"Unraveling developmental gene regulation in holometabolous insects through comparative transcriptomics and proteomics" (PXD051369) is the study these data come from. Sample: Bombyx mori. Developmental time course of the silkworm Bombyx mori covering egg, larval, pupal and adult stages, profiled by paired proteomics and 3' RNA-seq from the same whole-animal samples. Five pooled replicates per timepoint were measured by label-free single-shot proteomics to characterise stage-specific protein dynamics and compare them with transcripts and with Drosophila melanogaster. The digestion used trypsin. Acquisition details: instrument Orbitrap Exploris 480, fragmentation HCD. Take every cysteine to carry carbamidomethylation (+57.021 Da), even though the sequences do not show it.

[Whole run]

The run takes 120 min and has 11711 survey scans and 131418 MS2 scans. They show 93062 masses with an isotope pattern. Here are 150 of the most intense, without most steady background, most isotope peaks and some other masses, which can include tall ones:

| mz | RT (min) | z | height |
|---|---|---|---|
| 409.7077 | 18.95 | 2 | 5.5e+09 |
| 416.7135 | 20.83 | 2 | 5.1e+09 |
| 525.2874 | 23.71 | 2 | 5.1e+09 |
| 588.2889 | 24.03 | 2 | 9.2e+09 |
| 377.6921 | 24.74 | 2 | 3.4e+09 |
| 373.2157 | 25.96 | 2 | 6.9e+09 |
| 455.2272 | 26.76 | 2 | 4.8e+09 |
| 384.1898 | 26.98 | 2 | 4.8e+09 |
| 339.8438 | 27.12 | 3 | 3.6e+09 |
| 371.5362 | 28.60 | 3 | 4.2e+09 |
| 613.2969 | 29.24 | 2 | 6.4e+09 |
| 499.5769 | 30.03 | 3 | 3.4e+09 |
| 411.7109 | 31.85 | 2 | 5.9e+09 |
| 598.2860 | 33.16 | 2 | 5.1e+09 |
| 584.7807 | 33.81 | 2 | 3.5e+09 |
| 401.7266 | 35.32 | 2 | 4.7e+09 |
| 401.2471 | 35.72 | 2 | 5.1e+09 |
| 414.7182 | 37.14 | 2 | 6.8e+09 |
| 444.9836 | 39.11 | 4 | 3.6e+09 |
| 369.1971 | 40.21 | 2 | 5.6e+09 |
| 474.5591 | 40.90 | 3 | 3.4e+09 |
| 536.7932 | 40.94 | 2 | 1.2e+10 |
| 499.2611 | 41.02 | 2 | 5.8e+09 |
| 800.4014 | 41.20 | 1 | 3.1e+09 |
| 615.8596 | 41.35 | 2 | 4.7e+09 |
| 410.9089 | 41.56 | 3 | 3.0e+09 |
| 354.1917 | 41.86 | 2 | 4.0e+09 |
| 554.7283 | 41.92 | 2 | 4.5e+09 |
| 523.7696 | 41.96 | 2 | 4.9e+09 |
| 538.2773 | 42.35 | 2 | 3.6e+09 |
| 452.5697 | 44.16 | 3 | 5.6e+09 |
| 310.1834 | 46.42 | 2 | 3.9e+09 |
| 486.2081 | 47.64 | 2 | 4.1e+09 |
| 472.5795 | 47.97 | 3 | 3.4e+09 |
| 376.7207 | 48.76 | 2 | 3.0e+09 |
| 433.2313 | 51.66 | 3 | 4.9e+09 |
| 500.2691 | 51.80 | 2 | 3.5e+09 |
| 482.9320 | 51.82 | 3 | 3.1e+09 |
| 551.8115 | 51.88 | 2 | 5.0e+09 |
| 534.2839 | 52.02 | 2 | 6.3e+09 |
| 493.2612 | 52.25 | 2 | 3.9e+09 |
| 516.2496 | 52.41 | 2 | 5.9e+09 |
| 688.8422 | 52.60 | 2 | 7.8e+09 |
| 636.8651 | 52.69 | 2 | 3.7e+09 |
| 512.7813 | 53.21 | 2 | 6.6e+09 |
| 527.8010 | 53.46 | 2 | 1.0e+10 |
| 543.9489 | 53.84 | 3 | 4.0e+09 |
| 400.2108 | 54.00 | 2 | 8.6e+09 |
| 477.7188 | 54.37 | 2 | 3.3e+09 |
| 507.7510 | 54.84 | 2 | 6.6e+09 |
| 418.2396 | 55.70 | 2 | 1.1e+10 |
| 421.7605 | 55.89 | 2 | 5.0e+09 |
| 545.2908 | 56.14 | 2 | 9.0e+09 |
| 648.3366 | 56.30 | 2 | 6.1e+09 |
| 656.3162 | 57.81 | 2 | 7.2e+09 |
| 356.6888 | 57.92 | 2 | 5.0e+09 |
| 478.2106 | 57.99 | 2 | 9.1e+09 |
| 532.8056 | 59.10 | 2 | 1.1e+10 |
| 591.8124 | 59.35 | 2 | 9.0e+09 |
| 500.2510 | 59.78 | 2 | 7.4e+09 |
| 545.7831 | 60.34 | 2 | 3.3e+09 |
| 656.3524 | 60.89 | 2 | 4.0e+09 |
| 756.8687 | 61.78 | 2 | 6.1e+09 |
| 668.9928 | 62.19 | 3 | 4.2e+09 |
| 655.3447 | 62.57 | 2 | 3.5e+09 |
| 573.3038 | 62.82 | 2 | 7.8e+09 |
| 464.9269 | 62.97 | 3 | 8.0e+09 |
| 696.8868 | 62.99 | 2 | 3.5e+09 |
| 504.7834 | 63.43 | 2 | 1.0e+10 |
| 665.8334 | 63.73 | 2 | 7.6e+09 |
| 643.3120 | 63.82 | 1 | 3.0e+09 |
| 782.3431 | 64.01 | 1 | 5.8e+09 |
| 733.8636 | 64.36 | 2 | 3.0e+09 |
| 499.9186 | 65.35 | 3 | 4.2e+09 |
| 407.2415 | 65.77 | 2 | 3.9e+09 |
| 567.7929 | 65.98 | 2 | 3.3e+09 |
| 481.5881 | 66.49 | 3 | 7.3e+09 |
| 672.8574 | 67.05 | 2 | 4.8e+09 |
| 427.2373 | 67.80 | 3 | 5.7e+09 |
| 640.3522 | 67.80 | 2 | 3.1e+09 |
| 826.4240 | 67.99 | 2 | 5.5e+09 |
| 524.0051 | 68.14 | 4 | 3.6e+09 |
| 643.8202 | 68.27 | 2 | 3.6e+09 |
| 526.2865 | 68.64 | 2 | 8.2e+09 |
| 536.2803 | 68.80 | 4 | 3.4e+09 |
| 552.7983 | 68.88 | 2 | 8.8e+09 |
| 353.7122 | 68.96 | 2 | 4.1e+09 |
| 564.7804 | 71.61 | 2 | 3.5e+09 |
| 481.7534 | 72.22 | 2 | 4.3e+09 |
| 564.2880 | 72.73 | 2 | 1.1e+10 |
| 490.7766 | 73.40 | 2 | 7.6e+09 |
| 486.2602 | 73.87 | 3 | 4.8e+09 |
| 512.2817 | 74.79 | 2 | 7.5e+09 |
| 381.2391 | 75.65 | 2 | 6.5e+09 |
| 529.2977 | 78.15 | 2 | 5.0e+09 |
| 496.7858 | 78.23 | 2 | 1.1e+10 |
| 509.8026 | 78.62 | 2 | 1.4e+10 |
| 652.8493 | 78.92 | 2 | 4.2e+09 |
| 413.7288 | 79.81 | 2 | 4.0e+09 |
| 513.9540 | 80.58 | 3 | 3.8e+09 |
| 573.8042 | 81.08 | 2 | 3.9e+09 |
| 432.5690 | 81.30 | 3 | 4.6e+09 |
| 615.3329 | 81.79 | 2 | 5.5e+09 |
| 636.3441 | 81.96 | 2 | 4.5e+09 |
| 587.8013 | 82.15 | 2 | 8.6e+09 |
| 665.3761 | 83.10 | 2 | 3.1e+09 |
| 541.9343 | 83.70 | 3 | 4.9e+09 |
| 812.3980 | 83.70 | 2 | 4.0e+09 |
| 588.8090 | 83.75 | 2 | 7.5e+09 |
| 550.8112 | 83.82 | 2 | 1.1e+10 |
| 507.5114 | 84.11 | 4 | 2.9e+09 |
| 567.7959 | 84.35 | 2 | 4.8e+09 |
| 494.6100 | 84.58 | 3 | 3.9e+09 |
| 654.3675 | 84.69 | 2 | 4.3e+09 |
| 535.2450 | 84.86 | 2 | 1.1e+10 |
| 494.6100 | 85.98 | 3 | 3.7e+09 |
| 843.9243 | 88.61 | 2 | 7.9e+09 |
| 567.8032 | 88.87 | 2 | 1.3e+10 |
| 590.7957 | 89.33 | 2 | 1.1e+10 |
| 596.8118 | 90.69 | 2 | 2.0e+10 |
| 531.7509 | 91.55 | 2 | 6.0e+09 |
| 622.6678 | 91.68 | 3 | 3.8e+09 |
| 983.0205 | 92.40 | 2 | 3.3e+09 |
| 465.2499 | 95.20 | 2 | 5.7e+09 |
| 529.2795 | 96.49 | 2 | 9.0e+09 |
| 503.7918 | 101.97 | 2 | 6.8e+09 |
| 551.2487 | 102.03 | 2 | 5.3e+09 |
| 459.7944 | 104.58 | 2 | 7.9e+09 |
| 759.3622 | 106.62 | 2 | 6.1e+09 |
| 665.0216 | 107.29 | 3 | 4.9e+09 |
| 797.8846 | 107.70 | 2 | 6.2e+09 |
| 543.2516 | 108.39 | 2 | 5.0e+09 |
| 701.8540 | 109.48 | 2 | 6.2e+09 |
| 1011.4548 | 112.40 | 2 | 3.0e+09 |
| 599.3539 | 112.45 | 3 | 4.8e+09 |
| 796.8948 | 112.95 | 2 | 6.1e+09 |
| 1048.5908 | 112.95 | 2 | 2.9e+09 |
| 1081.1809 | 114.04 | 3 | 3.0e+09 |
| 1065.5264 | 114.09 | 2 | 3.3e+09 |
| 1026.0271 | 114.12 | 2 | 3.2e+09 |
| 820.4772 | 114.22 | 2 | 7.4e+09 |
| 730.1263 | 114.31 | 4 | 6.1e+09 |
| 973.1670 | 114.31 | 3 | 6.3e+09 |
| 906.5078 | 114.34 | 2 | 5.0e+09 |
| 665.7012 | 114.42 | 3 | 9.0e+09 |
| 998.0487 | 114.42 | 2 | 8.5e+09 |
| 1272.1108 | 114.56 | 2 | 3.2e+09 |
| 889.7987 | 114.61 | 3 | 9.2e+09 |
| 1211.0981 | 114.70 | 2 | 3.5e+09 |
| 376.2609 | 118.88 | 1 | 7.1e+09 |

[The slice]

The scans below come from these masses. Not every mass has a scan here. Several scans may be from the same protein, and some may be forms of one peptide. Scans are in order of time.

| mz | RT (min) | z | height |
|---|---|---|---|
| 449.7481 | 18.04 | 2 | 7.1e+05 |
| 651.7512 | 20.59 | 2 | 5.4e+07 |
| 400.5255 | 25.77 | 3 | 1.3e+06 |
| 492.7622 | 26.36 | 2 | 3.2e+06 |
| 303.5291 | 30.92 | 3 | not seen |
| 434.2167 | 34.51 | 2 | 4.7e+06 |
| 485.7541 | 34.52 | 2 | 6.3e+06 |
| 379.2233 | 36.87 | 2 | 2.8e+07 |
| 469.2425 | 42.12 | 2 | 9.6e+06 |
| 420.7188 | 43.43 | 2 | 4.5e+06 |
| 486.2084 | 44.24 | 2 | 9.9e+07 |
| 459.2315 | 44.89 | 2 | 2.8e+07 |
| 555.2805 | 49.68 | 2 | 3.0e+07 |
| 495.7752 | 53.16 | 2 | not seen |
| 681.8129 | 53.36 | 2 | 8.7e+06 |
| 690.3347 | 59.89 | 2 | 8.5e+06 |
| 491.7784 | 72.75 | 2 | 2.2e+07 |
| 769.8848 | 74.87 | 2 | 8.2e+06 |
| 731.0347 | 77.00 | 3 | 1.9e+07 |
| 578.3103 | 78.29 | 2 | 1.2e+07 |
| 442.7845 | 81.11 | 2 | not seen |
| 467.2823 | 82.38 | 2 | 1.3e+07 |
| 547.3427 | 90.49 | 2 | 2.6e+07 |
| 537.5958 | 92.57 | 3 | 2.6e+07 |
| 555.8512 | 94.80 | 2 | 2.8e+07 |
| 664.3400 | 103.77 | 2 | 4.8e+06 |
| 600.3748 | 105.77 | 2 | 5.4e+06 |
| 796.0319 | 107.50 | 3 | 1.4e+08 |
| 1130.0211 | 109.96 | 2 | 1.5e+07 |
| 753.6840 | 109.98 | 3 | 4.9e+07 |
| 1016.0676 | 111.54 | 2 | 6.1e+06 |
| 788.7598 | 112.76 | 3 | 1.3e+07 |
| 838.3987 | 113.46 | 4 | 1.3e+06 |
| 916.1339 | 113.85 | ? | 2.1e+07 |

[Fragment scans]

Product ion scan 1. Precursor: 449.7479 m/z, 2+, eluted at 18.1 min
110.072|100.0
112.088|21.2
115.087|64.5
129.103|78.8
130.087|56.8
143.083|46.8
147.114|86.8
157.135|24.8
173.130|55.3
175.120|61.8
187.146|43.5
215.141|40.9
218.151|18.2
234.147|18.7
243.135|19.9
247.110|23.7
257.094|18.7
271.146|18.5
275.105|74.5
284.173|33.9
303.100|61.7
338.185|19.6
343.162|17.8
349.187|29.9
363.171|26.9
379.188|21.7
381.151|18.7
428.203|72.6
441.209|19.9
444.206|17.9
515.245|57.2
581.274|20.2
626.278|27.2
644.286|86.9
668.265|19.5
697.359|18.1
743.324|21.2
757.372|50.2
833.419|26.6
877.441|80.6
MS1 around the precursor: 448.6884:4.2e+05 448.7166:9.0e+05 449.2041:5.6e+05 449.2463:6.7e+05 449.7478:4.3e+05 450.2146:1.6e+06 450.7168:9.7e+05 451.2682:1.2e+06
Rank 1: SLHQDVAK picked at isotope +1 - very high, 99%
From: DNA/RNA non-specific endonuclease domain-containing protein (A0A8R1WHH6)
Identified fragments:
m/z 110.072: Imm-H
m/z 129.103: y1-H2O
m/z 130.087: y1-NH3
m/z 147.114: y1
m/z 173.130: a2
m/z 218.151: y2
m/z 338.185: b3
m/z 343.162: internal-QDV
m/z 349.187: y6++
m/z 581.274: b5

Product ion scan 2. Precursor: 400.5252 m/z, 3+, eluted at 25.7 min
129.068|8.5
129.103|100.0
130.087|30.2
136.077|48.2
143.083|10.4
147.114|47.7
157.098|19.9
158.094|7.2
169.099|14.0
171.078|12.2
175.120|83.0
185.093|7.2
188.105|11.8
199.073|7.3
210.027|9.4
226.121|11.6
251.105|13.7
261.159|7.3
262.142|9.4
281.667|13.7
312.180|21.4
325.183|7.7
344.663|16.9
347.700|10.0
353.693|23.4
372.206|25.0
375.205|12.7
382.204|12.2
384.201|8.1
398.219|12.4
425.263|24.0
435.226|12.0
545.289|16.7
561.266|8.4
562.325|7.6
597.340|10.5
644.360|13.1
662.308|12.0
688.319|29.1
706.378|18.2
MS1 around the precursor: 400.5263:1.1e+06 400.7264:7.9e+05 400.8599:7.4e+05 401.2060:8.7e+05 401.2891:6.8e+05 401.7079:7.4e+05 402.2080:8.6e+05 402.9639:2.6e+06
Rank 1: NTDYGSHLHR - very high, 99%
From: SH3 domain-containing protein (A0A8R2GBP0)
Identified fragments:
m/z 136.077: Imm-Y
m/z 158.094: y1-NH3
m/z 175.120: y1
m/z 188.105: a2
m/z 199.073: b2-NH3
m/z 281.667: y4++
m/z 312.180: y2
m/z 325.183: y5++
m/z 353.693: y6++
m/z 425.263: y3
m/z 435.226: y7++
m/z 562.325: y4
m/z 706.378: y6

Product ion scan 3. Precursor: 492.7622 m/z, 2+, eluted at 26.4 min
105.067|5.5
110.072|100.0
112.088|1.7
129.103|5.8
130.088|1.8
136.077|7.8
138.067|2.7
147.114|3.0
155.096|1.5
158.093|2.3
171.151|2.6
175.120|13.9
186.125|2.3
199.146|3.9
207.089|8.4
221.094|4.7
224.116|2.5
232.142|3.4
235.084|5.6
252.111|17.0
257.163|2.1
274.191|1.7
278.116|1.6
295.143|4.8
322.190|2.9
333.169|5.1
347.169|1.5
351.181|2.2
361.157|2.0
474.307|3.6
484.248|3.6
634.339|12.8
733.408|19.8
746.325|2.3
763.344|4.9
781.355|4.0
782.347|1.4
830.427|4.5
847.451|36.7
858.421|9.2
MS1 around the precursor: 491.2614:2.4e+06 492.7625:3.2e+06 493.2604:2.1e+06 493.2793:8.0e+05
Rank 1: HNVCTVVR - high, 90%
From: Uncharacterized protein (A0A8R2QU40)
Identified fragments:
m/z 110.072: Imm-H
m/z 112.088: Imm-R-NH3
m/z 158.093: y1-NH3
m/z 171.151: internal-VV-CO
m/z 175.120: y1
m/z 199.146: internal-VV
m/z 224.116: a2
m/z 235.084: b2-NH3
m/z 252.111: b2
m/z 257.163: y2-NH3
m/z 274.191: y2
m/z 333.169: b3-H2O
m/z 351.181: b3
m/z 361.157: internal-VCT
m/z 474.307: y4
m/z 484.248: parent-NH3++
m/z 634.339: y5
m/z 733.408: y6
m/z 830.427: y7-NH3
m/z 847.451: y7

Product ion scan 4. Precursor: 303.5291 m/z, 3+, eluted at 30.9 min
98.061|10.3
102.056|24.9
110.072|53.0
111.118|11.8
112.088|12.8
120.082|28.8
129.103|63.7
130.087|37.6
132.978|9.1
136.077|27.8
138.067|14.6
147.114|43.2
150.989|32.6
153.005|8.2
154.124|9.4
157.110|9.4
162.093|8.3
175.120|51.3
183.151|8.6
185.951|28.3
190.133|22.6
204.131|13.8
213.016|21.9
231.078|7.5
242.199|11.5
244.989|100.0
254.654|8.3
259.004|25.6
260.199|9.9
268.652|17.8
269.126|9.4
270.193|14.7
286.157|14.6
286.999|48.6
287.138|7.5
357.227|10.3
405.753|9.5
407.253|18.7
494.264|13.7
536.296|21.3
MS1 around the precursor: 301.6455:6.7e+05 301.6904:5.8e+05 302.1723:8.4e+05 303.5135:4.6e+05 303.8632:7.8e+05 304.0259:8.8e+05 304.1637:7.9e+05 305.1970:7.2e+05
Rank 1: RLHELLK - high, 90%; alternatively RIHELLK - very low, 5%
From: DNA/RNA non-specific endonuclease domain-containing protein (A0A8R1WHH6)
Identified fragments (first sequence):
m/z 102.056: Imm-E
m/z 110.072: Imm-H
m/z 112.088: Imm-R-NH3
m/z 129.103: y1-H2O
m/z 130.087: y1-NH3
m/z 147.114: y1
m/z 204.131: b3++
m/z 242.199: a2
m/z 260.199: y2
m/z 268.652: b4++
m/z 270.193: b2
m/z 407.253: b3
m/z 536.296: b4

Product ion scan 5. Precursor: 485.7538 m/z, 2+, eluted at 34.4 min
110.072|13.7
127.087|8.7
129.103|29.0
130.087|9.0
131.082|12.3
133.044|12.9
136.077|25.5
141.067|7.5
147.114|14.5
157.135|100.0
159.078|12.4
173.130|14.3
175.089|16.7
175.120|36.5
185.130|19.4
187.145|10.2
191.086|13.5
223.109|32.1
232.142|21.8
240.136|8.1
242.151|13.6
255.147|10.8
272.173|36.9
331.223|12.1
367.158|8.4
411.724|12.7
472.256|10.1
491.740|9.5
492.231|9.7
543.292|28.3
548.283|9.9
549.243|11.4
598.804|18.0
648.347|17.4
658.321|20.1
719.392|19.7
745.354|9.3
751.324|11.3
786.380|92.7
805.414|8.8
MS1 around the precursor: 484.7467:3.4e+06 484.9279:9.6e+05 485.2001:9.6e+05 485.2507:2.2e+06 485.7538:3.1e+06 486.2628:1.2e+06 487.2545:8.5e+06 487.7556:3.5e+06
Rank 1: AIGADAAEPR - very high, 99%
From: ATP-binding cassette sub-family F member 1 (101746856, A0A8R2ANH0)
Identified fragments:
m/z 157.135: a2
m/z 175.120: y1
m/z 185.130: b2
m/z 242.151: b3
m/z 255.147: y2-NH3
m/z 272.173: y2
m/z 472.256: y4
m/z 543.292: y5
m/z 658.321: y6
m/z 786.380: y8

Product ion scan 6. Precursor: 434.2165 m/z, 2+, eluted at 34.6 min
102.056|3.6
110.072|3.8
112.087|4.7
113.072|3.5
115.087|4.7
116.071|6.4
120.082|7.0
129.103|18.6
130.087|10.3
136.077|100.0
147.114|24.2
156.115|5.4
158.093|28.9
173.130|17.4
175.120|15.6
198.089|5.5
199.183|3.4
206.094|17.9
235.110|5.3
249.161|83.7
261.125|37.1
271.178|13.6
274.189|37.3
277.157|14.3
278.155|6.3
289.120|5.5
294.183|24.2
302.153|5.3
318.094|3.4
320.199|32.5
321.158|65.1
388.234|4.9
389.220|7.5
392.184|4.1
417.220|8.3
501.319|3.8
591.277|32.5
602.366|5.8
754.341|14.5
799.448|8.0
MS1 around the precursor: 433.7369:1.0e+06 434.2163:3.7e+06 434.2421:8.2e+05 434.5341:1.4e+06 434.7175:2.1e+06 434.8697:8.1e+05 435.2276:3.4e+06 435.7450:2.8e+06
Rank 1: LYSDDVR - very high, 98%
From: DNA/RNA non-specific endonuclease domain-containing protein (A0A8R1WHH6)
Identified fragments:
m/z 112.087: Imm-R-NH3
m/z 136.077: Imm-Y
m/z 158.093: y1-NH3
m/z 175.120: y1
m/z 249.161: a2
m/z 274.189: y2
m/z 277.157: b2
m/z 318.094: internal-SDD
m/z 389.220: y3
m/z 591.277: y5
m/z 754.341: y6

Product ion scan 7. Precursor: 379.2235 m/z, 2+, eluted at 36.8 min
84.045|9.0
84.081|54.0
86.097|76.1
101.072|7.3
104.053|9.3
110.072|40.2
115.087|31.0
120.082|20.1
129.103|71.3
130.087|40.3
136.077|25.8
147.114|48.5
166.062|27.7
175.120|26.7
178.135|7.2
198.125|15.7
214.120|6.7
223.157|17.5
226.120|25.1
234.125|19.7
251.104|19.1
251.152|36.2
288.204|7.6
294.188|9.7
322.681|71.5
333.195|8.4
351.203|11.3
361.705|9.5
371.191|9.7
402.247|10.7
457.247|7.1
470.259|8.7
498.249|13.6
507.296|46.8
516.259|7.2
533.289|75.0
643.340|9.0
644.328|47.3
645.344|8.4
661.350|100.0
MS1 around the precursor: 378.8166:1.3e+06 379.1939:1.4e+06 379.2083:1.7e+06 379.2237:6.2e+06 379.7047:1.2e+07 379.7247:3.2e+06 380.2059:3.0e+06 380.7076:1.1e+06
Rank 1: LHGVGFK - very high, 99%
From: Large ribosomal subunit protein eL31 (RpL31, Q5UAQ7)
Identified fragments:
m/z 84.081: Imm-K-NH3
m/z 86.097: Imm-L/I
m/z 110.072: Imm-H
m/z 120.082: Imm-F
m/z 129.103: y1-H2O
m/z 130.087: y1-NH3
m/z 147.114: y1
m/z 214.120: internal-GVG
m/z 223.157: a2
m/z 251.152: b2
m/z 322.681: y6++
m/z 333.195: y3-H2O
m/z 351.203: y3
m/z 507.296: y5

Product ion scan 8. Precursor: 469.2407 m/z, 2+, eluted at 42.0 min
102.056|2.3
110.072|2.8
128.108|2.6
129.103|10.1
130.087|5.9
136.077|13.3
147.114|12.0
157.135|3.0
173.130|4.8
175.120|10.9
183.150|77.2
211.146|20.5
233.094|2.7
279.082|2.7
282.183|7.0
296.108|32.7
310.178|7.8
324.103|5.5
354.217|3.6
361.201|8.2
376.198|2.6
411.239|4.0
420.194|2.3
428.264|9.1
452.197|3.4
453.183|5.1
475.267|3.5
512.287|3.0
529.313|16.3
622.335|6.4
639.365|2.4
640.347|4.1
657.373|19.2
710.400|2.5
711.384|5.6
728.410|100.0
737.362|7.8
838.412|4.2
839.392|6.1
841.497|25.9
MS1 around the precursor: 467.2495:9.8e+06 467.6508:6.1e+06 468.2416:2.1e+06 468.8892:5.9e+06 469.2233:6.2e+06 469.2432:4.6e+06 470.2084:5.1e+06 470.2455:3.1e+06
Rank 1: VTDFVSNR - high, 90%
From: DNA/RNA non-specific endonuclease domain-containing protein (A0A8R1WHH6)
Identified fragments:
m/z 173.130: a2
m/z 175.120: y1
m/z 376.198: y3
m/z 475.267: y4
m/z 622.335: y5
m/z 737.362: y6
m/z 838.412: y7

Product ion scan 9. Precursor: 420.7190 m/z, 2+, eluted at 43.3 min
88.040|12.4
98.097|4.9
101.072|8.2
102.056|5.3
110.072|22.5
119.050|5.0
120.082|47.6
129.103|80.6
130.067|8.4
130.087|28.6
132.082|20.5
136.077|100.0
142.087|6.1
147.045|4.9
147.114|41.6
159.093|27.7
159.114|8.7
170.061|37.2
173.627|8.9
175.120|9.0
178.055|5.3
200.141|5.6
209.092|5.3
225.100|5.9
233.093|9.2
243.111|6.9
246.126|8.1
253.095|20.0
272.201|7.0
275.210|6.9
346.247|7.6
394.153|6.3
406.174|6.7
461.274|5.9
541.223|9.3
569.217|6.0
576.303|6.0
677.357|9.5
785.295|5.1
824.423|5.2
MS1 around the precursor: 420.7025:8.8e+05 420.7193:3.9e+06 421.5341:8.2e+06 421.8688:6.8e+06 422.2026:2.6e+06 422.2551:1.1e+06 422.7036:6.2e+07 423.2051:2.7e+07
Rank 1: unassigned

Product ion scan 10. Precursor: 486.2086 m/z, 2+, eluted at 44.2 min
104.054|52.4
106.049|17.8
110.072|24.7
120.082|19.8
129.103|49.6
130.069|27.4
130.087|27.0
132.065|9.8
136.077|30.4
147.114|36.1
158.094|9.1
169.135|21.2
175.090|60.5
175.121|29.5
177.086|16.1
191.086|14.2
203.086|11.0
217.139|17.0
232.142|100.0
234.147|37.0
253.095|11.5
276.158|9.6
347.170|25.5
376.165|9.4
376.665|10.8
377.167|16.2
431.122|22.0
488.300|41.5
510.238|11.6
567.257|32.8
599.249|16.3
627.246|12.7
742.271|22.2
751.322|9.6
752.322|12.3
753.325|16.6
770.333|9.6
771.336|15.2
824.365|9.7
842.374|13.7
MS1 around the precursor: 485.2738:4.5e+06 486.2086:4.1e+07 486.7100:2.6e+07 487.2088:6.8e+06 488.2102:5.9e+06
Rank 1: no peptide assigned

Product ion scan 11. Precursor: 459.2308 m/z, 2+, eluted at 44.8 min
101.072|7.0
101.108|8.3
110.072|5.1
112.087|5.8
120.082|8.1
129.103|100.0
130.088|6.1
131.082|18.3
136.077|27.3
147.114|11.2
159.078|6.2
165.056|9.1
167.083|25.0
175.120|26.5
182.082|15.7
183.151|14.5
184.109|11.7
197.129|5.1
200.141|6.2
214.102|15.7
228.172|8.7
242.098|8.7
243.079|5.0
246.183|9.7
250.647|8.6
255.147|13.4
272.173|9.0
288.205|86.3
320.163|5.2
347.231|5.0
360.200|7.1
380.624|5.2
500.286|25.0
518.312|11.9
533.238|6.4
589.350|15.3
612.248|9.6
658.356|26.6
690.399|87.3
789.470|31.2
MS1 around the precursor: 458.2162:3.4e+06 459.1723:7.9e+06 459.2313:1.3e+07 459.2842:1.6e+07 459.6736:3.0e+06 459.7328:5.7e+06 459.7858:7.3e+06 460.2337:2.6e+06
Rank 1: QMGTPDIR - very high, 99%
From: Large ribosomal subunit protein eL31 (RpL31, Q5UAQ7)
Identified fragments:
m/z 101.072: a1
m/z 112.087: Imm-R-NH3
m/z 175.120: y1
m/z 242.098: b2-H2O
m/z 243.079: b2-NH3
m/z 250.647: y4++
m/z 288.205: y2
m/z 500.286: y4
m/z 612.248: b6-H2O
m/z 658.356: y6

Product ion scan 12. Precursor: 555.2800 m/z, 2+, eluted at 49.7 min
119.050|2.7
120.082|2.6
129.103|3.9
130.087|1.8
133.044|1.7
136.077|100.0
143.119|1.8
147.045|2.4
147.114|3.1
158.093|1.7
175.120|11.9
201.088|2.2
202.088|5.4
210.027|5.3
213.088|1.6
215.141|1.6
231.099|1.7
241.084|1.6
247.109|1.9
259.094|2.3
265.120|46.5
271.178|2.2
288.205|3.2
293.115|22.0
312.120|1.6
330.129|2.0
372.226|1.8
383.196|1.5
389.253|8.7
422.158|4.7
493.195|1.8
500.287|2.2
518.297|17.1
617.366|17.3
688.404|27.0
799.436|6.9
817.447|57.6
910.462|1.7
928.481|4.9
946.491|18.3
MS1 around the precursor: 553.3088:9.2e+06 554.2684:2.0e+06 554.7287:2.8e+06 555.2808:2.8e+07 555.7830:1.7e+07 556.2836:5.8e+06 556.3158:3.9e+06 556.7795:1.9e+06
Rank 1: YEEAVETIR - very high, 99%
From: Uncharacterized protein (A0A8R2QU40)
Identified fragments:
m/z 136.077: Imm-Y
m/z 158.093: y1-NH3
m/z 175.120: y1
m/z 201.088: internal-EA
m/z 213.088: internal-ET-H2O
m/z 215.141: internal-TI
m/z 231.099: internal-ET
m/z 241.084: internal-EE-H2O
m/z 259.094: internal-EE
m/z 265.120: a2
m/z 271.178: y2-NH3
m/z 288.205: y2
m/z 293.115: b2
m/z 372.226: y3-NH3
m/z 389.253: y3
m/z 422.158: b3
m/z 493.195: b4
m/z 500.287: y4-H2O
m/z 518.297: y4
m/z 617.366: y5
m/z 688.404: y6
m/z 799.436: y7-H2O
m/z 817.447: y7
m/z 928.481: y8-H2O
m/z 946.491: y8

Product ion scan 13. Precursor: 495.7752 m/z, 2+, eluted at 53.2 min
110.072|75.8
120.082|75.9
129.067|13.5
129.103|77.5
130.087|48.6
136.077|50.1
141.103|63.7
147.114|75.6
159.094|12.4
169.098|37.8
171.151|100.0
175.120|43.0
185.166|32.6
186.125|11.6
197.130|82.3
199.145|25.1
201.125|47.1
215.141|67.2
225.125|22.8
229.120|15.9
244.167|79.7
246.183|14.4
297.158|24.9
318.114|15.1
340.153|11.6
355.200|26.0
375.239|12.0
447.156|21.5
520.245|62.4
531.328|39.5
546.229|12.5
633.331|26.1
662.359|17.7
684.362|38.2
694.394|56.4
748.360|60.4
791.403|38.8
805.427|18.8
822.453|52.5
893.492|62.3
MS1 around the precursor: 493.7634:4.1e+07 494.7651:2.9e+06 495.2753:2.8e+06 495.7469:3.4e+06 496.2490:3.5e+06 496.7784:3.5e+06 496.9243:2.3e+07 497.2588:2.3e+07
Rank 1: PAQYGVSLR - very high, 99%
From: Calcium-transporting ATPase (A0A8R2MAT0)
Identified fragments:
m/z 136.077: Imm-Y
m/z 141.103: a2
m/z 169.098: b2
m/z 175.120: y1
m/z 297.158: b3
m/z 375.239: y3
m/z 531.328: y5
m/z 694.394: y6
m/z 805.427: y7-NH3
m/z 822.453: y7
m/z 893.492: y8

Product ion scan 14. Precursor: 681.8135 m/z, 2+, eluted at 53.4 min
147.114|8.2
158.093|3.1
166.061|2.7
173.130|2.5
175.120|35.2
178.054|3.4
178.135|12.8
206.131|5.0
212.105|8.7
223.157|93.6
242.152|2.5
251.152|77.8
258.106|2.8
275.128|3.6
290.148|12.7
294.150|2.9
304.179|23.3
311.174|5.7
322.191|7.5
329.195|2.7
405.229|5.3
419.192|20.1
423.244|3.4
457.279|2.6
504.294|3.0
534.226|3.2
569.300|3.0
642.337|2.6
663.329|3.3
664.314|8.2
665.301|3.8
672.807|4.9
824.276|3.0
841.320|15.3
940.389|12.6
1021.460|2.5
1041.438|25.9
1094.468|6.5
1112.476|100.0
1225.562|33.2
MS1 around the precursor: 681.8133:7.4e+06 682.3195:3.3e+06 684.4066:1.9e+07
Rank 1: HLATVCFDEDR - very high, 99%
From: DNA/RNA non-specific endonuclease domain-containing protein (A0A8R1WHH6)
Identified fragments:
m/z 158.093: y1-NH3
m/z 175.120: y1
m/z 223.157: a2
m/z 251.152: b2
m/z 290.148: y2
m/z 304.179: b3-H2O
m/z 322.191: b3
m/z 405.229: b4-H2O
m/z 419.192: y3
m/z 504.294: b5-H2O
m/z 672.807: parent-H2O++
m/z 841.320: y6
m/z 940.389: y7
m/z 1041.438: y8
m/z 1094.468: y9-H2O
m/z 1112.476: y9
m/z 1225.562: y10

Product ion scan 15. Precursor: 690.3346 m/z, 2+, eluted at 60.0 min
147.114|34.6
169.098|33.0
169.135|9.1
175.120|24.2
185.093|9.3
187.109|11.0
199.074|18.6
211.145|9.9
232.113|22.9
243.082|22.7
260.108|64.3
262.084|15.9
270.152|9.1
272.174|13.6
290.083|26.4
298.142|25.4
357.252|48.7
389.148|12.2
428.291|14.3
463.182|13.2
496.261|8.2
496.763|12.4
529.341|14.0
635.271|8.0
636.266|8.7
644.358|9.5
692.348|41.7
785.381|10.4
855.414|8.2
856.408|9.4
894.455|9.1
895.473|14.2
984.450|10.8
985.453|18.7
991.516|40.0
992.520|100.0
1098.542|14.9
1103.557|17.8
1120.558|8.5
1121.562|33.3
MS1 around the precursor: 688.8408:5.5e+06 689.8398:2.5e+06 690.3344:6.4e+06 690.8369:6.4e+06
Rank 1: VCEPSYDTAPLK - very high, 99%
From: Uncharacterized protein (A0A8R2QU40)
Identified fragments:
m/z 147.114: y1
m/z 232.113: a2
m/z 260.108: b2
m/z 357.252: y3
m/z 389.148: b3
m/z 428.291: y4
m/z 463.182: internal-PSYD
m/z 496.261: y9++
m/z 529.341: y5
m/z 635.271: internal-PSYDTA
m/z 894.455: y8
m/z 991.516: y9
m/z 1120.558: y10

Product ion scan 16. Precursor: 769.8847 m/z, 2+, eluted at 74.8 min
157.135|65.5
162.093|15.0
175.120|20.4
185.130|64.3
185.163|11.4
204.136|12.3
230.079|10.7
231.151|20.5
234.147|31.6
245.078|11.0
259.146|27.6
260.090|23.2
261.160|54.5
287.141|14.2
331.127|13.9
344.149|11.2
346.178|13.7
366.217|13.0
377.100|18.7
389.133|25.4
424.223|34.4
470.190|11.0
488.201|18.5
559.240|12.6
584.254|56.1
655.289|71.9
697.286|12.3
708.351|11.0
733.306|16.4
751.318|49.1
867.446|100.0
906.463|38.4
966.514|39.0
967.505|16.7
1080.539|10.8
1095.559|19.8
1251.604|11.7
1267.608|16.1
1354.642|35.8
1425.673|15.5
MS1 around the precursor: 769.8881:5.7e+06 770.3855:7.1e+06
Rank 1: IASGDEVVLACYGGK - very high, 99%
From: DNA/RNA non-specific endonuclease domain-containing protein (A0A8R1WHH6)
Identified fragments:
m/z 157.135: a2
m/z 185.130: b2
m/z 204.136: y2
m/z 245.078: internal-DE
m/z 260.090: internal-SGD
m/z 261.160: y3
m/z 331.127: internal-ASGD
m/z 344.149: internal-DEV
m/z 389.133: internal-SGDE
m/z 424.223: y4
m/z 584.254: y5
m/z 655.289: y6
m/z 867.446: y8
m/z 966.514: y9
m/z 1095.559: y10
m/z 1267.608: y12
m/z 1354.642: y13
m/z 1425.673: y14

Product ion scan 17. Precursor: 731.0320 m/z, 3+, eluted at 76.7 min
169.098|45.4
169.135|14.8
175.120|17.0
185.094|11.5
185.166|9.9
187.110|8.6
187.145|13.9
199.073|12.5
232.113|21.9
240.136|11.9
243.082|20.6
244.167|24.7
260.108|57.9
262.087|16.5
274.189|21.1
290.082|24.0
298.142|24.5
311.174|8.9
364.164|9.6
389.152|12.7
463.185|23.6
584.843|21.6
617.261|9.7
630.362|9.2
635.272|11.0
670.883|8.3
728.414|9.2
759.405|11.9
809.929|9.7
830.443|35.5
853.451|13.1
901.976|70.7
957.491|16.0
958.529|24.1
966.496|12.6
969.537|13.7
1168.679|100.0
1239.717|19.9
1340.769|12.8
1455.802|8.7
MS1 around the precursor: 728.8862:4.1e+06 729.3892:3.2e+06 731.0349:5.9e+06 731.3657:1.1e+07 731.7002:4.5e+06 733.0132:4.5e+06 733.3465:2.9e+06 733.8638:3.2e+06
Against scan 15, the neutral mass is about 811.42 Da heavier. Shared peaks include scan 15's b2 and b3. Moved by the same mass, divided by the ion's charge: that scan's y3 to 1168.679 (y10 here), y4 to 1239.717 (y11 here), y5 to 1340.769 (y12 here), y9++ to 901.976 (y16++ here).
Rank 1: VCEPSYDTAPLKAENIEVR - very high, 99%
From: Uncharacterized protein (A0A8R2QU40)
Identified fragments:
m/z 169.098: internal-AP
m/z 175.120: y1
m/z 185.094: internal-PS
m/z 232.113: a2
m/z 260.108: b2
m/z 262.087: internal-CE-CO
m/z 274.189: y2
m/z 290.082: internal-CE
m/z 389.152: b3
m/z 463.185: internal-PSYD
m/z 584.843: y10++
m/z 630.362: y5
m/z 635.272: internal-PSYDTA
m/z 670.883: y12++
m/z 759.405: y6
m/z 809.929: y14++
m/z 830.443: y7
m/z 853.451: y15++
m/z 901.976: y16++
m/z 957.491: y17-H2O++
m/z 966.496: y17++
m/z 1168.679: y10
m/z 1239.717: y11
m/z 1340.769: y12
m/z 1455.802: y13

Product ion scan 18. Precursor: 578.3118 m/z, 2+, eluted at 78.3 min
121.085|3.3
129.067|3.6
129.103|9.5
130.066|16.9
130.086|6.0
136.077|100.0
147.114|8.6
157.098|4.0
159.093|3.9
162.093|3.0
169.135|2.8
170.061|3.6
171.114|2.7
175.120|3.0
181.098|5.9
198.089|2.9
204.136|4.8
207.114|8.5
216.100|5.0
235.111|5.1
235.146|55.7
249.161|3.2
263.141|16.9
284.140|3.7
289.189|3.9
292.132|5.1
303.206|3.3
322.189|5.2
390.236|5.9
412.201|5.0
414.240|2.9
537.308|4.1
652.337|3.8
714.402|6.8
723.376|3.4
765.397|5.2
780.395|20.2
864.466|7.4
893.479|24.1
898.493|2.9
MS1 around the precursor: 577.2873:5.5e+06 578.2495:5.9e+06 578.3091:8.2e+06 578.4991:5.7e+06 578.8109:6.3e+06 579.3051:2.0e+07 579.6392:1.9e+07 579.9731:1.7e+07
Rank 1: YVLGADFTAAK - very high, 99%
From: STAS domain-containing protein (A0A8R2AME5)
Identified fragments:
m/z 129.067: internal-GA
m/z 129.103: y1-H2O
m/z 130.086: y1-NH3
m/z 136.077: Imm-Y
m/z 147.114: y1
m/z 171.114: internal-LG
m/z 235.146: a2
m/z 263.141: b2
m/z 289.189: y3
m/z 390.236: y4
m/z 537.308: y5
m/z 652.337: y6
m/z 723.376: y7
m/z 780.395: y8
m/z 893.479: y9

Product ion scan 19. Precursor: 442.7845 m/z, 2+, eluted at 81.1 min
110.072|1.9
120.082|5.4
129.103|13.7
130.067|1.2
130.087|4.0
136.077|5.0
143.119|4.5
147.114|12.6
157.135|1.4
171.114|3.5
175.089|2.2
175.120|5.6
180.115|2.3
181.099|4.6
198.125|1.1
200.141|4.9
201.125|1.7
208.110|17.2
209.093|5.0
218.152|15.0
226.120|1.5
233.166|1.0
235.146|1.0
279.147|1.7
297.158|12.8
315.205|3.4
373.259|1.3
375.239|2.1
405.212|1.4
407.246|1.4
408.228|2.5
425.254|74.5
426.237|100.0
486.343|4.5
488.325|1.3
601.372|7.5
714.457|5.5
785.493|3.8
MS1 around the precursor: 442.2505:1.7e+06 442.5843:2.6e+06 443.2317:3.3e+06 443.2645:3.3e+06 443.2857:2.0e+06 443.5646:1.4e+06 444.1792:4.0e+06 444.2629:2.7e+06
Rank 1: VAIDIVVR - high, 90%
From: SH3 domain-containing protein (A0A8R2GBP0)
Identified fragments:
m/z 143.119: a2
m/z 171.114: b2
m/z 175.120: y1
m/z 373.259: y3
m/z 486.343: y4
m/z 601.372: y5
m/z 714.457: y6
m/z 785.493: y7

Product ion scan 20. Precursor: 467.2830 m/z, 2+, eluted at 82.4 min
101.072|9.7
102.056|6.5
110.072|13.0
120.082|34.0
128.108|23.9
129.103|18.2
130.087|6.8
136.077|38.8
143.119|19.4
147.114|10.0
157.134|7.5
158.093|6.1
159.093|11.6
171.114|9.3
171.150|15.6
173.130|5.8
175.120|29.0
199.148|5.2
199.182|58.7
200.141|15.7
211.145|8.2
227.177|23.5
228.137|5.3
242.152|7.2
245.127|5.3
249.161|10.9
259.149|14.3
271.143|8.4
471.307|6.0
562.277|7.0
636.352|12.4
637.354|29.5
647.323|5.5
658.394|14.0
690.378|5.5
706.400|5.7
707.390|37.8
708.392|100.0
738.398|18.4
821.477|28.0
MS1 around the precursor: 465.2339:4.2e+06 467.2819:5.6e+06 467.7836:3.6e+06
Rank 1: ILAGLGFSR - high, 90%
From: ATP-binding cassette sub-family F member 1 (101746856, A0A8R2ANH0)
Identified fragments:
m/z 120.082: Imm-F
m/z 158.093: y1-NH3
m/z 175.120: y1
m/z 199.182: a2
m/z 227.177: b2
m/z 242.152: internal-LAG
m/z 245.127: y2-NH3
m/z 636.352: y6
m/z 707.390: y7

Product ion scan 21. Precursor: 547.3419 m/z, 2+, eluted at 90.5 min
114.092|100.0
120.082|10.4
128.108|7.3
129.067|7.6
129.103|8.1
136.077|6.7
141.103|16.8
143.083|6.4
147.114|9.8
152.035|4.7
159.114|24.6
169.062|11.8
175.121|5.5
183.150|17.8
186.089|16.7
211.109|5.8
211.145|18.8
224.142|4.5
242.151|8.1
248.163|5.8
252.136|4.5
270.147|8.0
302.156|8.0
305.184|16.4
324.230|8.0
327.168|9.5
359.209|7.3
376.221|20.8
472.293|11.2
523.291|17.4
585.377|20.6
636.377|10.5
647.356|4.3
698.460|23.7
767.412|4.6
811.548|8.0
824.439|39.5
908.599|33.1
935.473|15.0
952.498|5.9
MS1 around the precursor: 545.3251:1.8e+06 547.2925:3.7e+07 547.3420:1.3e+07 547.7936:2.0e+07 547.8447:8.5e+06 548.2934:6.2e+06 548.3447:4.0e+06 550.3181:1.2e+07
Rank 1: GQPLILLSPR - very high, 99%
From: STAS domain-containing protein (A0A8R2AME5)
Identified fragments:
m/z 169.062: b2-NH3
m/z 175.121: y1
m/z 186.089: b2
m/z 324.230: internal-PLI
m/z 359.209: y3
m/z 472.293: y4
m/z 585.377: y5
m/z 698.460: y6
m/z 811.548: y7
m/z 908.599: y8

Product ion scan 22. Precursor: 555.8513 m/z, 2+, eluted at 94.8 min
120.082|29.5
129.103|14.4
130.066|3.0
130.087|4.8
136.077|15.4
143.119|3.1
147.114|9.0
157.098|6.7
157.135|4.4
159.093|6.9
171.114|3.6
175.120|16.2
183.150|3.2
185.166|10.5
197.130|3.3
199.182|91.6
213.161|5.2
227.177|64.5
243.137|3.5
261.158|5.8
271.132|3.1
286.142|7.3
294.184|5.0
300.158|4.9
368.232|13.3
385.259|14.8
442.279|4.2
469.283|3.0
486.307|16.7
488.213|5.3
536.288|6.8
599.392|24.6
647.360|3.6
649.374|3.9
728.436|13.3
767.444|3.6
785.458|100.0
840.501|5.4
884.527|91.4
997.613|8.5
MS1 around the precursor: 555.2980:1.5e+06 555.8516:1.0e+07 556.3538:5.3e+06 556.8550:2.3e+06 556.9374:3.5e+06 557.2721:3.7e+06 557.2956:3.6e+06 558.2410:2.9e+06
Rank 1: LLVGELTPIR - very high, 99%
From: ATP-binding cassette sub-family F member 1 (101746856, A0A8R2ANH0)
Identified fragments:
m/z 129.103: internal-VG-CO
m/z 157.098: internal-VG
m/z 175.120: y1
m/z 185.166: internal-LV-CO
m/z 199.182: a2
m/z 213.161: internal-LV
m/z 227.177: b2
m/z 243.137: internal-EL
m/z 286.142: internal-VGE
m/z 300.158: internal-GEL
m/z 368.232: y3-NH3
m/z 385.259: y3
m/z 469.283: y4-NH3
m/z 486.307: y4
m/z 599.392: y5
m/z 728.436: y6
m/z 767.444: y7-H2O
m/z 785.458: y7
m/z 884.527: y8
m/z 997.613: y9

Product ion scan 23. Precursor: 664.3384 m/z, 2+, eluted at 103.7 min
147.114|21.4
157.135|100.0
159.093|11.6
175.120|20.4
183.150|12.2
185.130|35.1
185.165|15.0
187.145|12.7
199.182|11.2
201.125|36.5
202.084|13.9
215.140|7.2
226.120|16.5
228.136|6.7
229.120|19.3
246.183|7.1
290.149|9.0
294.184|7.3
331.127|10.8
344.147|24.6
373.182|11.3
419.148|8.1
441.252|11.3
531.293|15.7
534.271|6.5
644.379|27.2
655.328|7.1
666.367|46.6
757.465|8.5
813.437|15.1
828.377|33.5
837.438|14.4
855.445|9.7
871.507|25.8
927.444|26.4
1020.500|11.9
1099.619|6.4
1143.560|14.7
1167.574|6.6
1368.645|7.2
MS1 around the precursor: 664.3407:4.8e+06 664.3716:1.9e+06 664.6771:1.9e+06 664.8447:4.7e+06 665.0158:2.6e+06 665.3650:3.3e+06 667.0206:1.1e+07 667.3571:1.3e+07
Rank 1: AISNEFPQFFK - very high, 99%
From: SH3 domain-containing protein (A0A8R2GBP0)
Identified fragments:
m/z 147.114: y1
m/z 157.135: a2
m/z 185.130: b2
m/z 294.184: y2
m/z 331.127: internal-SNE
m/z 441.252: y3
m/z 666.367: y5
m/z 813.437: y6
m/z 1143.560: y9

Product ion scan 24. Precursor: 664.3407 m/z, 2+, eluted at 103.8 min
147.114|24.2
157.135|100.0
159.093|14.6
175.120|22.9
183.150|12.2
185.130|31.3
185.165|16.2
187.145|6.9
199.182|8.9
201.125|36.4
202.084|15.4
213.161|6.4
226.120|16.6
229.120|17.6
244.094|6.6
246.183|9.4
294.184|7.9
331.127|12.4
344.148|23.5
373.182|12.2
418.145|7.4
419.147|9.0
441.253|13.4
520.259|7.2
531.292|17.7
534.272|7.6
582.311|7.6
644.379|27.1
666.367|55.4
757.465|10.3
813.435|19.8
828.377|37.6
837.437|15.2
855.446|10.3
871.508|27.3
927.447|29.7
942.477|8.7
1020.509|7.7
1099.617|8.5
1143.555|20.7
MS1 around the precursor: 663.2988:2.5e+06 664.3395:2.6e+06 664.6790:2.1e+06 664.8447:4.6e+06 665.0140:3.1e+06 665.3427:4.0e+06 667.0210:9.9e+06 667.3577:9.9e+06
The same precursor as scan 23 and at about the same time. Recurring here: scan 23's b2, y1, y2, y3, y5, y6 and y9.
Rank 1: AISNEFPQFFK - very high, 99%
From: SH3 domain-containing protein (A0A8R2GBP0)
Identified fragments:
m/z 147.114: y1
m/z 157.135: a2
m/z 185.130: b2
m/z 294.184: y2
m/z 331.127: internal-SNE
m/z 441.253: y3
m/z 520.259: internal-FPQF
m/z 666.367: y5
m/z 813.435: y6
m/z 942.477: y7
m/z 1143.555: y9

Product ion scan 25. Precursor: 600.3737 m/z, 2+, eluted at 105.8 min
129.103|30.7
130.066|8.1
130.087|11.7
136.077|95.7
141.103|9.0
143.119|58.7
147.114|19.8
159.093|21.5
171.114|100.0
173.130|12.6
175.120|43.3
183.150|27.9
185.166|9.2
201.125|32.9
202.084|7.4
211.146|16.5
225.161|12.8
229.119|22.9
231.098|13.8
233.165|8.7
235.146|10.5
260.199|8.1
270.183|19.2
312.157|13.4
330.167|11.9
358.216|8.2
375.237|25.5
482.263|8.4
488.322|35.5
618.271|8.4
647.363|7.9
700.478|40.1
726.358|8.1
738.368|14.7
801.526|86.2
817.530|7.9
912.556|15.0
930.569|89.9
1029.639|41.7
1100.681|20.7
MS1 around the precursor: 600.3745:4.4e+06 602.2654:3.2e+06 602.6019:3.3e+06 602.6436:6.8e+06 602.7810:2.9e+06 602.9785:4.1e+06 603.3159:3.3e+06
Rank 1: VAVETVLISLR - very high, 99%
From: SH3 domain-containing protein (A0A8R2GBP0)
Identified fragments:
m/z 143.119: a2
m/z 171.114: b2
m/z 173.130: internal-TV-CO
m/z 175.120: y1
m/z 201.125: internal-TV
m/z 229.119: internal-VE
m/z 231.098: internal-ET
m/z 270.183: b3
m/z 312.157: internal-VET-H2O
m/z 330.167: internal-VET
m/z 375.237: y3
m/z 482.263: b5-H2O
m/z 488.322: y4
m/z 700.478: y6
m/z 801.526: y7
m/z 912.556: b9
m/z 930.569: y8
m/z 1029.639: y9
m/z 1100.681: y10

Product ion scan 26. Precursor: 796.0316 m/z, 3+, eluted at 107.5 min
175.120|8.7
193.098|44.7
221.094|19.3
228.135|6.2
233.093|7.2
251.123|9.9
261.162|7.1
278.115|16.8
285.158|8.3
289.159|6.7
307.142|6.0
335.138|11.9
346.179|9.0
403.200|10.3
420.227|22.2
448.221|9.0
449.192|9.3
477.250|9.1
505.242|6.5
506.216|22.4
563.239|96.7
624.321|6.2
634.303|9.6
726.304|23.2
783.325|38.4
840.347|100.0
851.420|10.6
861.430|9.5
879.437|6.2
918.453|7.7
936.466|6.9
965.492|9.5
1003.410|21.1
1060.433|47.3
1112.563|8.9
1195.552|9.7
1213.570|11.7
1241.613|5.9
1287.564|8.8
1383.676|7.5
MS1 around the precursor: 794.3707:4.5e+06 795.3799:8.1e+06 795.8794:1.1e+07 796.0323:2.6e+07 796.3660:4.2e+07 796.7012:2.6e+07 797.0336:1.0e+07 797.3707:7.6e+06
Rank 1: unidentified

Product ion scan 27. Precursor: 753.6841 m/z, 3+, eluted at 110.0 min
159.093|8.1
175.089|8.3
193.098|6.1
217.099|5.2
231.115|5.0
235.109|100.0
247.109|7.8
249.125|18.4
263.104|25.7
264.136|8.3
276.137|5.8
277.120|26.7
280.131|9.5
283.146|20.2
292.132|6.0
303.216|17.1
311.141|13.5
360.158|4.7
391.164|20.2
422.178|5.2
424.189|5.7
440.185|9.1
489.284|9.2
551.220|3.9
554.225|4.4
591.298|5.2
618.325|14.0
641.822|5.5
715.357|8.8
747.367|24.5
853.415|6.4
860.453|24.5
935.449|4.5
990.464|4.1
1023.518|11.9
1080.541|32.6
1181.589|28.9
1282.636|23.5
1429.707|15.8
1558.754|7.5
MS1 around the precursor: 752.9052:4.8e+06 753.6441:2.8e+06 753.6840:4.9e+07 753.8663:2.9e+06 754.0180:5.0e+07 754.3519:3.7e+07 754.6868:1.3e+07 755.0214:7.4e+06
Rank 1: DFQYFEFTTGYLEEADRK - very high, 99%
From: Apolipophorins (A0A8R2AHC4)
Identified fragments:
m/z 231.115: internal-FT-H2O
m/z 235.109: a2
m/z 249.125: internal-FT
m/z 263.104: b2
m/z 264.136: internal-QY-CO
m/z 276.137: internal-FQ
m/z 277.120: internal-FE
m/z 283.146: internal-YF-CO
m/z 292.132: internal-QY
m/z 303.216: y2
m/z 311.141: internal-YF
m/z 391.164: b3
m/z 424.189: internal-FEF
m/z 440.185: internal-YFE
m/z 489.284: y4
m/z 554.225: b4
m/z 591.298: y10++
m/z 618.325: y5
m/z 641.822: y11++
m/z 715.357: y12++
m/z 747.367: y6
m/z 853.415: y14++
m/z 860.453: y7
m/z 990.464: y16-NH3++
m/z 1023.518: y8
m/z 1080.541: y9
m/z 1181.589: y10
m/z 1282.636: y11
m/z 1429.707: y12
m/z 1558.754: y13

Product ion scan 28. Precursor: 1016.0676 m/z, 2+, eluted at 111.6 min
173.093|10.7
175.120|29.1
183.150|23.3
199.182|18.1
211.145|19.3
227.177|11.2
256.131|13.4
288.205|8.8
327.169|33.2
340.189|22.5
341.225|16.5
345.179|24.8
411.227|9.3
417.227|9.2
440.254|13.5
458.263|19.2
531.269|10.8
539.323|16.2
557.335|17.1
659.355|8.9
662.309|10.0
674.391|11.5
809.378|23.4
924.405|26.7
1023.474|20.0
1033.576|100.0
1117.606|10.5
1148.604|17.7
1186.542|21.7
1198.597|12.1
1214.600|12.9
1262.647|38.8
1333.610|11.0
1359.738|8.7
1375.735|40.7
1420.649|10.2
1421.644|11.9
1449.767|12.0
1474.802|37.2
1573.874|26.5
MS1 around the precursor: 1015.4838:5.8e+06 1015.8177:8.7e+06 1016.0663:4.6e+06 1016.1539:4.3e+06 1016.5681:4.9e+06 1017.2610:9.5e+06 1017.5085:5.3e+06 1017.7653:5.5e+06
Rank 1: TATAIVVLNDPYVAVSEIR - very high, 99%
From: DNA/RNA non-specific endonuclease domain-containing protein (A0A8R1WHH6)
Identified fragments:
m/z 173.093: b2
m/z 175.120: y1
m/z 256.131: b3-H2O
m/z 288.205: y2
m/z 327.169: b4-H2O
m/z 345.179: b4
m/z 440.254: b5-H2O
m/z 458.263: b5
m/z 539.323: b6-H2O
m/z 557.335: b6
m/z 674.391: y6
m/z 1033.576: y9
m/z 1148.604: y10
m/z 1262.647: y11
m/z 1375.735: y12
m/z 1474.802: y13
m/z 1573.874: y14

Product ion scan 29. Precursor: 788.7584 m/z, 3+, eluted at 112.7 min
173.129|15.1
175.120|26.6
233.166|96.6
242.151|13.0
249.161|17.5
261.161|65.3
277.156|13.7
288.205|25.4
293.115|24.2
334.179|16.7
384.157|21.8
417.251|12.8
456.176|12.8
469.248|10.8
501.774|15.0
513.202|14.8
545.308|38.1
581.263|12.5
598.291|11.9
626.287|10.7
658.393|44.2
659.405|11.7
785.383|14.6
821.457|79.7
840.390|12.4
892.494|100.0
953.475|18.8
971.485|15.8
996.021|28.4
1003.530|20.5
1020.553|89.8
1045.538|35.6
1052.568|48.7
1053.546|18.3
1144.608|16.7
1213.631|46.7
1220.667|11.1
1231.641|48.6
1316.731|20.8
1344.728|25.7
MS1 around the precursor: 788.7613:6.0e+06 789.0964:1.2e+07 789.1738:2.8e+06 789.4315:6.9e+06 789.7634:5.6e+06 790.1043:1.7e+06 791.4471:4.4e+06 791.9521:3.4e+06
Rank 1: FLITDRPSDVSIQAYLQELR - very high, 99%
From: Uncharacterized protein (A0A8R2QU40)
Identified fragments:
m/z 175.120: y1
m/z 233.166: a2
m/z 242.151: internal-IQ
m/z 249.161: internal-YL-CO
m/z 261.161: b2
m/z 277.156: internal-YL
m/z 288.205: y2
m/z 417.251: y3
m/z 501.774: y8-H2O++
m/z 545.308: y4
m/z 658.393: y5
m/z 821.457: y6
m/z 892.494: y7
m/z 996.021: y17++
m/z 1003.530: y8-NH3
m/z 1020.553: y8
m/z 1045.538: b9
m/z 1052.568: y18++
m/z 1144.608: b10
m/z 1213.631: b11-H2O
m/z 1220.667: y10
m/z 1231.641: b11
m/z 1316.731: a12
m/z 1344.728: b12

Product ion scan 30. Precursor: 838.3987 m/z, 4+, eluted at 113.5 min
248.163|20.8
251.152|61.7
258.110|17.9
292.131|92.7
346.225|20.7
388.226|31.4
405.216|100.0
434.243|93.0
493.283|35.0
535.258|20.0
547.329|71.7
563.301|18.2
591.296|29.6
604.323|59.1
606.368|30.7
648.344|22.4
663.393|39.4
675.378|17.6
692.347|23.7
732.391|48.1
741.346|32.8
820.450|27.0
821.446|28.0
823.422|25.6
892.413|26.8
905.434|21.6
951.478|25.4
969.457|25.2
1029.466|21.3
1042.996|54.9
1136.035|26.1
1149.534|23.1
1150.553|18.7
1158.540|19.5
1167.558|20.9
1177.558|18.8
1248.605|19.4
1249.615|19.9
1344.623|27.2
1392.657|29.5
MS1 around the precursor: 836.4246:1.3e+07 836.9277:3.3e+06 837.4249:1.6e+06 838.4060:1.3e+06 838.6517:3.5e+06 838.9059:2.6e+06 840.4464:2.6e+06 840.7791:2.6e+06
Rank 1: HLLELGCQESVFEDVLHSVEHCGAPFQGR - very high, 99%
From: DNA/RNA non-specific endonuclease domain-containing protein (A0A8R1WHH6)
Identified fragments:
m/z 251.152: b2
m/z 258.110: internal-QE
m/z 346.225: b3-H2O
m/z 493.283: b4
m/z 604.323: y5
m/z 606.368: b5
m/z 663.393: b6
m/z 732.391: y7
m/z 741.346: y13++
m/z 823.422: b7
m/z 892.413: y8
m/z 951.478: b8
m/z 969.457: y17++
m/z 1029.466: y9
m/z 1042.996: y18++
m/z 1136.035: y20++
m/z 1149.534: b10-H2O
m/z 1158.540: y10
m/z 1167.558: b10
m/z 1248.605: b11-H2O
m/z 1249.615: b11-NH3
m/z 1344.623: y12

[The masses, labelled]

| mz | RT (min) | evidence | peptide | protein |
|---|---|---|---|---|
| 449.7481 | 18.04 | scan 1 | SLHQDVAK picked at isotope +1 | DNA/RNA non-specific endonuclease domain-containing protein (A0A8R1WHH6) |
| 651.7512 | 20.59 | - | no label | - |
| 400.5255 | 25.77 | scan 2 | NTDYGSHLHR | SH3 domain-containing protein (A0A8R2GBP0) |
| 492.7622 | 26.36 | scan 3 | HNVCTVVR | Uncharacterized protein (A0A8R2QU40) |
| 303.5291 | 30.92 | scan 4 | RLHELLK | DNA/RNA non-specific endonuclease domain-containing protein (A0A8R1WHH6) |
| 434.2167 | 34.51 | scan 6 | LYSDDVR | DNA/RNA non-specific endonuclease domain-containing protein (A0A8R1WHH6) |
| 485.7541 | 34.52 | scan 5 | AIGADAAEPR | ATP-binding cassette sub-family F member 1 (A0A8R2ANH0) |
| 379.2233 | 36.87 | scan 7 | LHGVGFK | RpL31 |
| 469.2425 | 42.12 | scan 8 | VTDFVSNR | DNA/RNA non-specific endonuclease domain-containing protein (A0A8R1WHH6) |
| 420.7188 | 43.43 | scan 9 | no label | - |
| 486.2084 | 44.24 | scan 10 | no label | - |
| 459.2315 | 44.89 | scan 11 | QMGTPDIR | RpL31 |
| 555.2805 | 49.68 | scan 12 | YEEAVETIR | Uncharacterized protein (A0A8R2QU40) |
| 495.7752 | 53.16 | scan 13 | PAQYGVSLR | Calcium-transporting ATPase (A0A8R2MAT0) |
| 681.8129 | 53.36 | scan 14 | HLATVCFDEDR | DNA/RNA non-specific endonuclease domain-containing protein (A0A8R1WHH6) |
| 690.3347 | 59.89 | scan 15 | VCEPSYDTAPLK | Uncharacterized protein (A0A8R2QU40) |
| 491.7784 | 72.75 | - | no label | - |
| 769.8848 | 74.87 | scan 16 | IASGDEVVLACYGGK | DNA/RNA non-specific endonuclease domain-containing protein (A0A8R1WHH6) |
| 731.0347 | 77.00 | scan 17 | VCEPSYDTAPLKAENIEVR | Uncharacterized protein (A0A8R2QU40) |
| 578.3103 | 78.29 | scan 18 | YVLGADFTAAK | STAS domain-containing protein (A0A8R2AME5) |
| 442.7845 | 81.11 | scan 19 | VAIDIVVR | SH3 domain-containing protein (A0A8R2GBP0) |
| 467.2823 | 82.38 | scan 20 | ILAGLGFSR | ATP-binding cassette sub-family F member 1 (A0A8R2ANH0) |
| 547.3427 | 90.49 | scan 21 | GQPLILLSPR | STAS domain-containing protein (A0A8R2AME5) |
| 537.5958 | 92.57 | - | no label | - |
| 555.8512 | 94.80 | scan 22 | LLVGELTPIR | ATP-binding cassette sub-family F member 1 (A0A8R2ANH0) |
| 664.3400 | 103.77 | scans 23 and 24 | AISNEFPQFFK | SH3 domain-containing protein (A0A8R2GBP0) |
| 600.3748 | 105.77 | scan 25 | VAVETVLISLR | SH3 domain-containing protein (A0A8R2GBP0) |
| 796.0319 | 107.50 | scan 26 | no label | - |
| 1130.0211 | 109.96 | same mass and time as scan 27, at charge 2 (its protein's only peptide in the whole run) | DFQYFEFTTGYLEEADRK | Apolipophorins (A0A8R2AHC4) (rests on one peptide) |
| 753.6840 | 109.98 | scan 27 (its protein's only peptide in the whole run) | DFQYFEFTTGYLEEADRK | Apolipophorins (A0A8R2AHC4) (rests on one peptide) |
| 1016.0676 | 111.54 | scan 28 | TATAIVVLNDPYVAVSEIR | DNA/RNA non-specific endonuclease domain-containing protein (A0A8R1WHH6) |
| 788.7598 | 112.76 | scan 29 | FLITDRPSDVSIQAYLQELR | Uncharacterized protein (A0A8R2QU40) |
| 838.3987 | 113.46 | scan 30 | HLLELGCQESVFEDVLHSVEHCGAPFQGR | DNA/RNA non-specific endonuclease domain-containing protein (A0A8R1WHH6) |
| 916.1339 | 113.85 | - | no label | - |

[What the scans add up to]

- Scans 1, 4, 6, 8, 14, 16, 28 and 30: 8 peptides of DNA/RNA non-specific endonuclease domain-containing protein (A0A8R1WHH6). These scans cover residues 52-66, 95-123, 137-147, 196-202, 206-212, 241-248, 262-269 and 326-344 of its 413 residues.
- Scans 2, 19, 23, 24 and 25: 4 peptides of SH3 domain-containing protein (A0A8R2GBP0). These scans cover residues 226-236, 531-538, 563-572 and 600-610 of its 611 residues.
- Scans 3, 12, 15, 17 and 29: 5 peptides of Uncharacterized protein (A0A8R2QU40). These scans cover residues 20-39, 41-67 and 127-135 of its 171 residues.
- Scans 5, 20 and 22: 3 peptides of ATP-binding cassette sub-family F member 1 (101746856, A0A8R2ANH0). These scans cover residues 473-482, 486-494 and 724-733 of its 906 residues.
- Scans 7 and 11: 2 peptides of Large ribosomal subunit protein eL31 (RpL31, Q5UAQ7). These scans cover residues 30-36 and 53-60 of its 124 residues.
- Scans 18 and 21: 2 peptides of STAS domain-containing protein (A0A8R2AME5). These scans cover residues 510-520 and 533-542 of its 633 residues.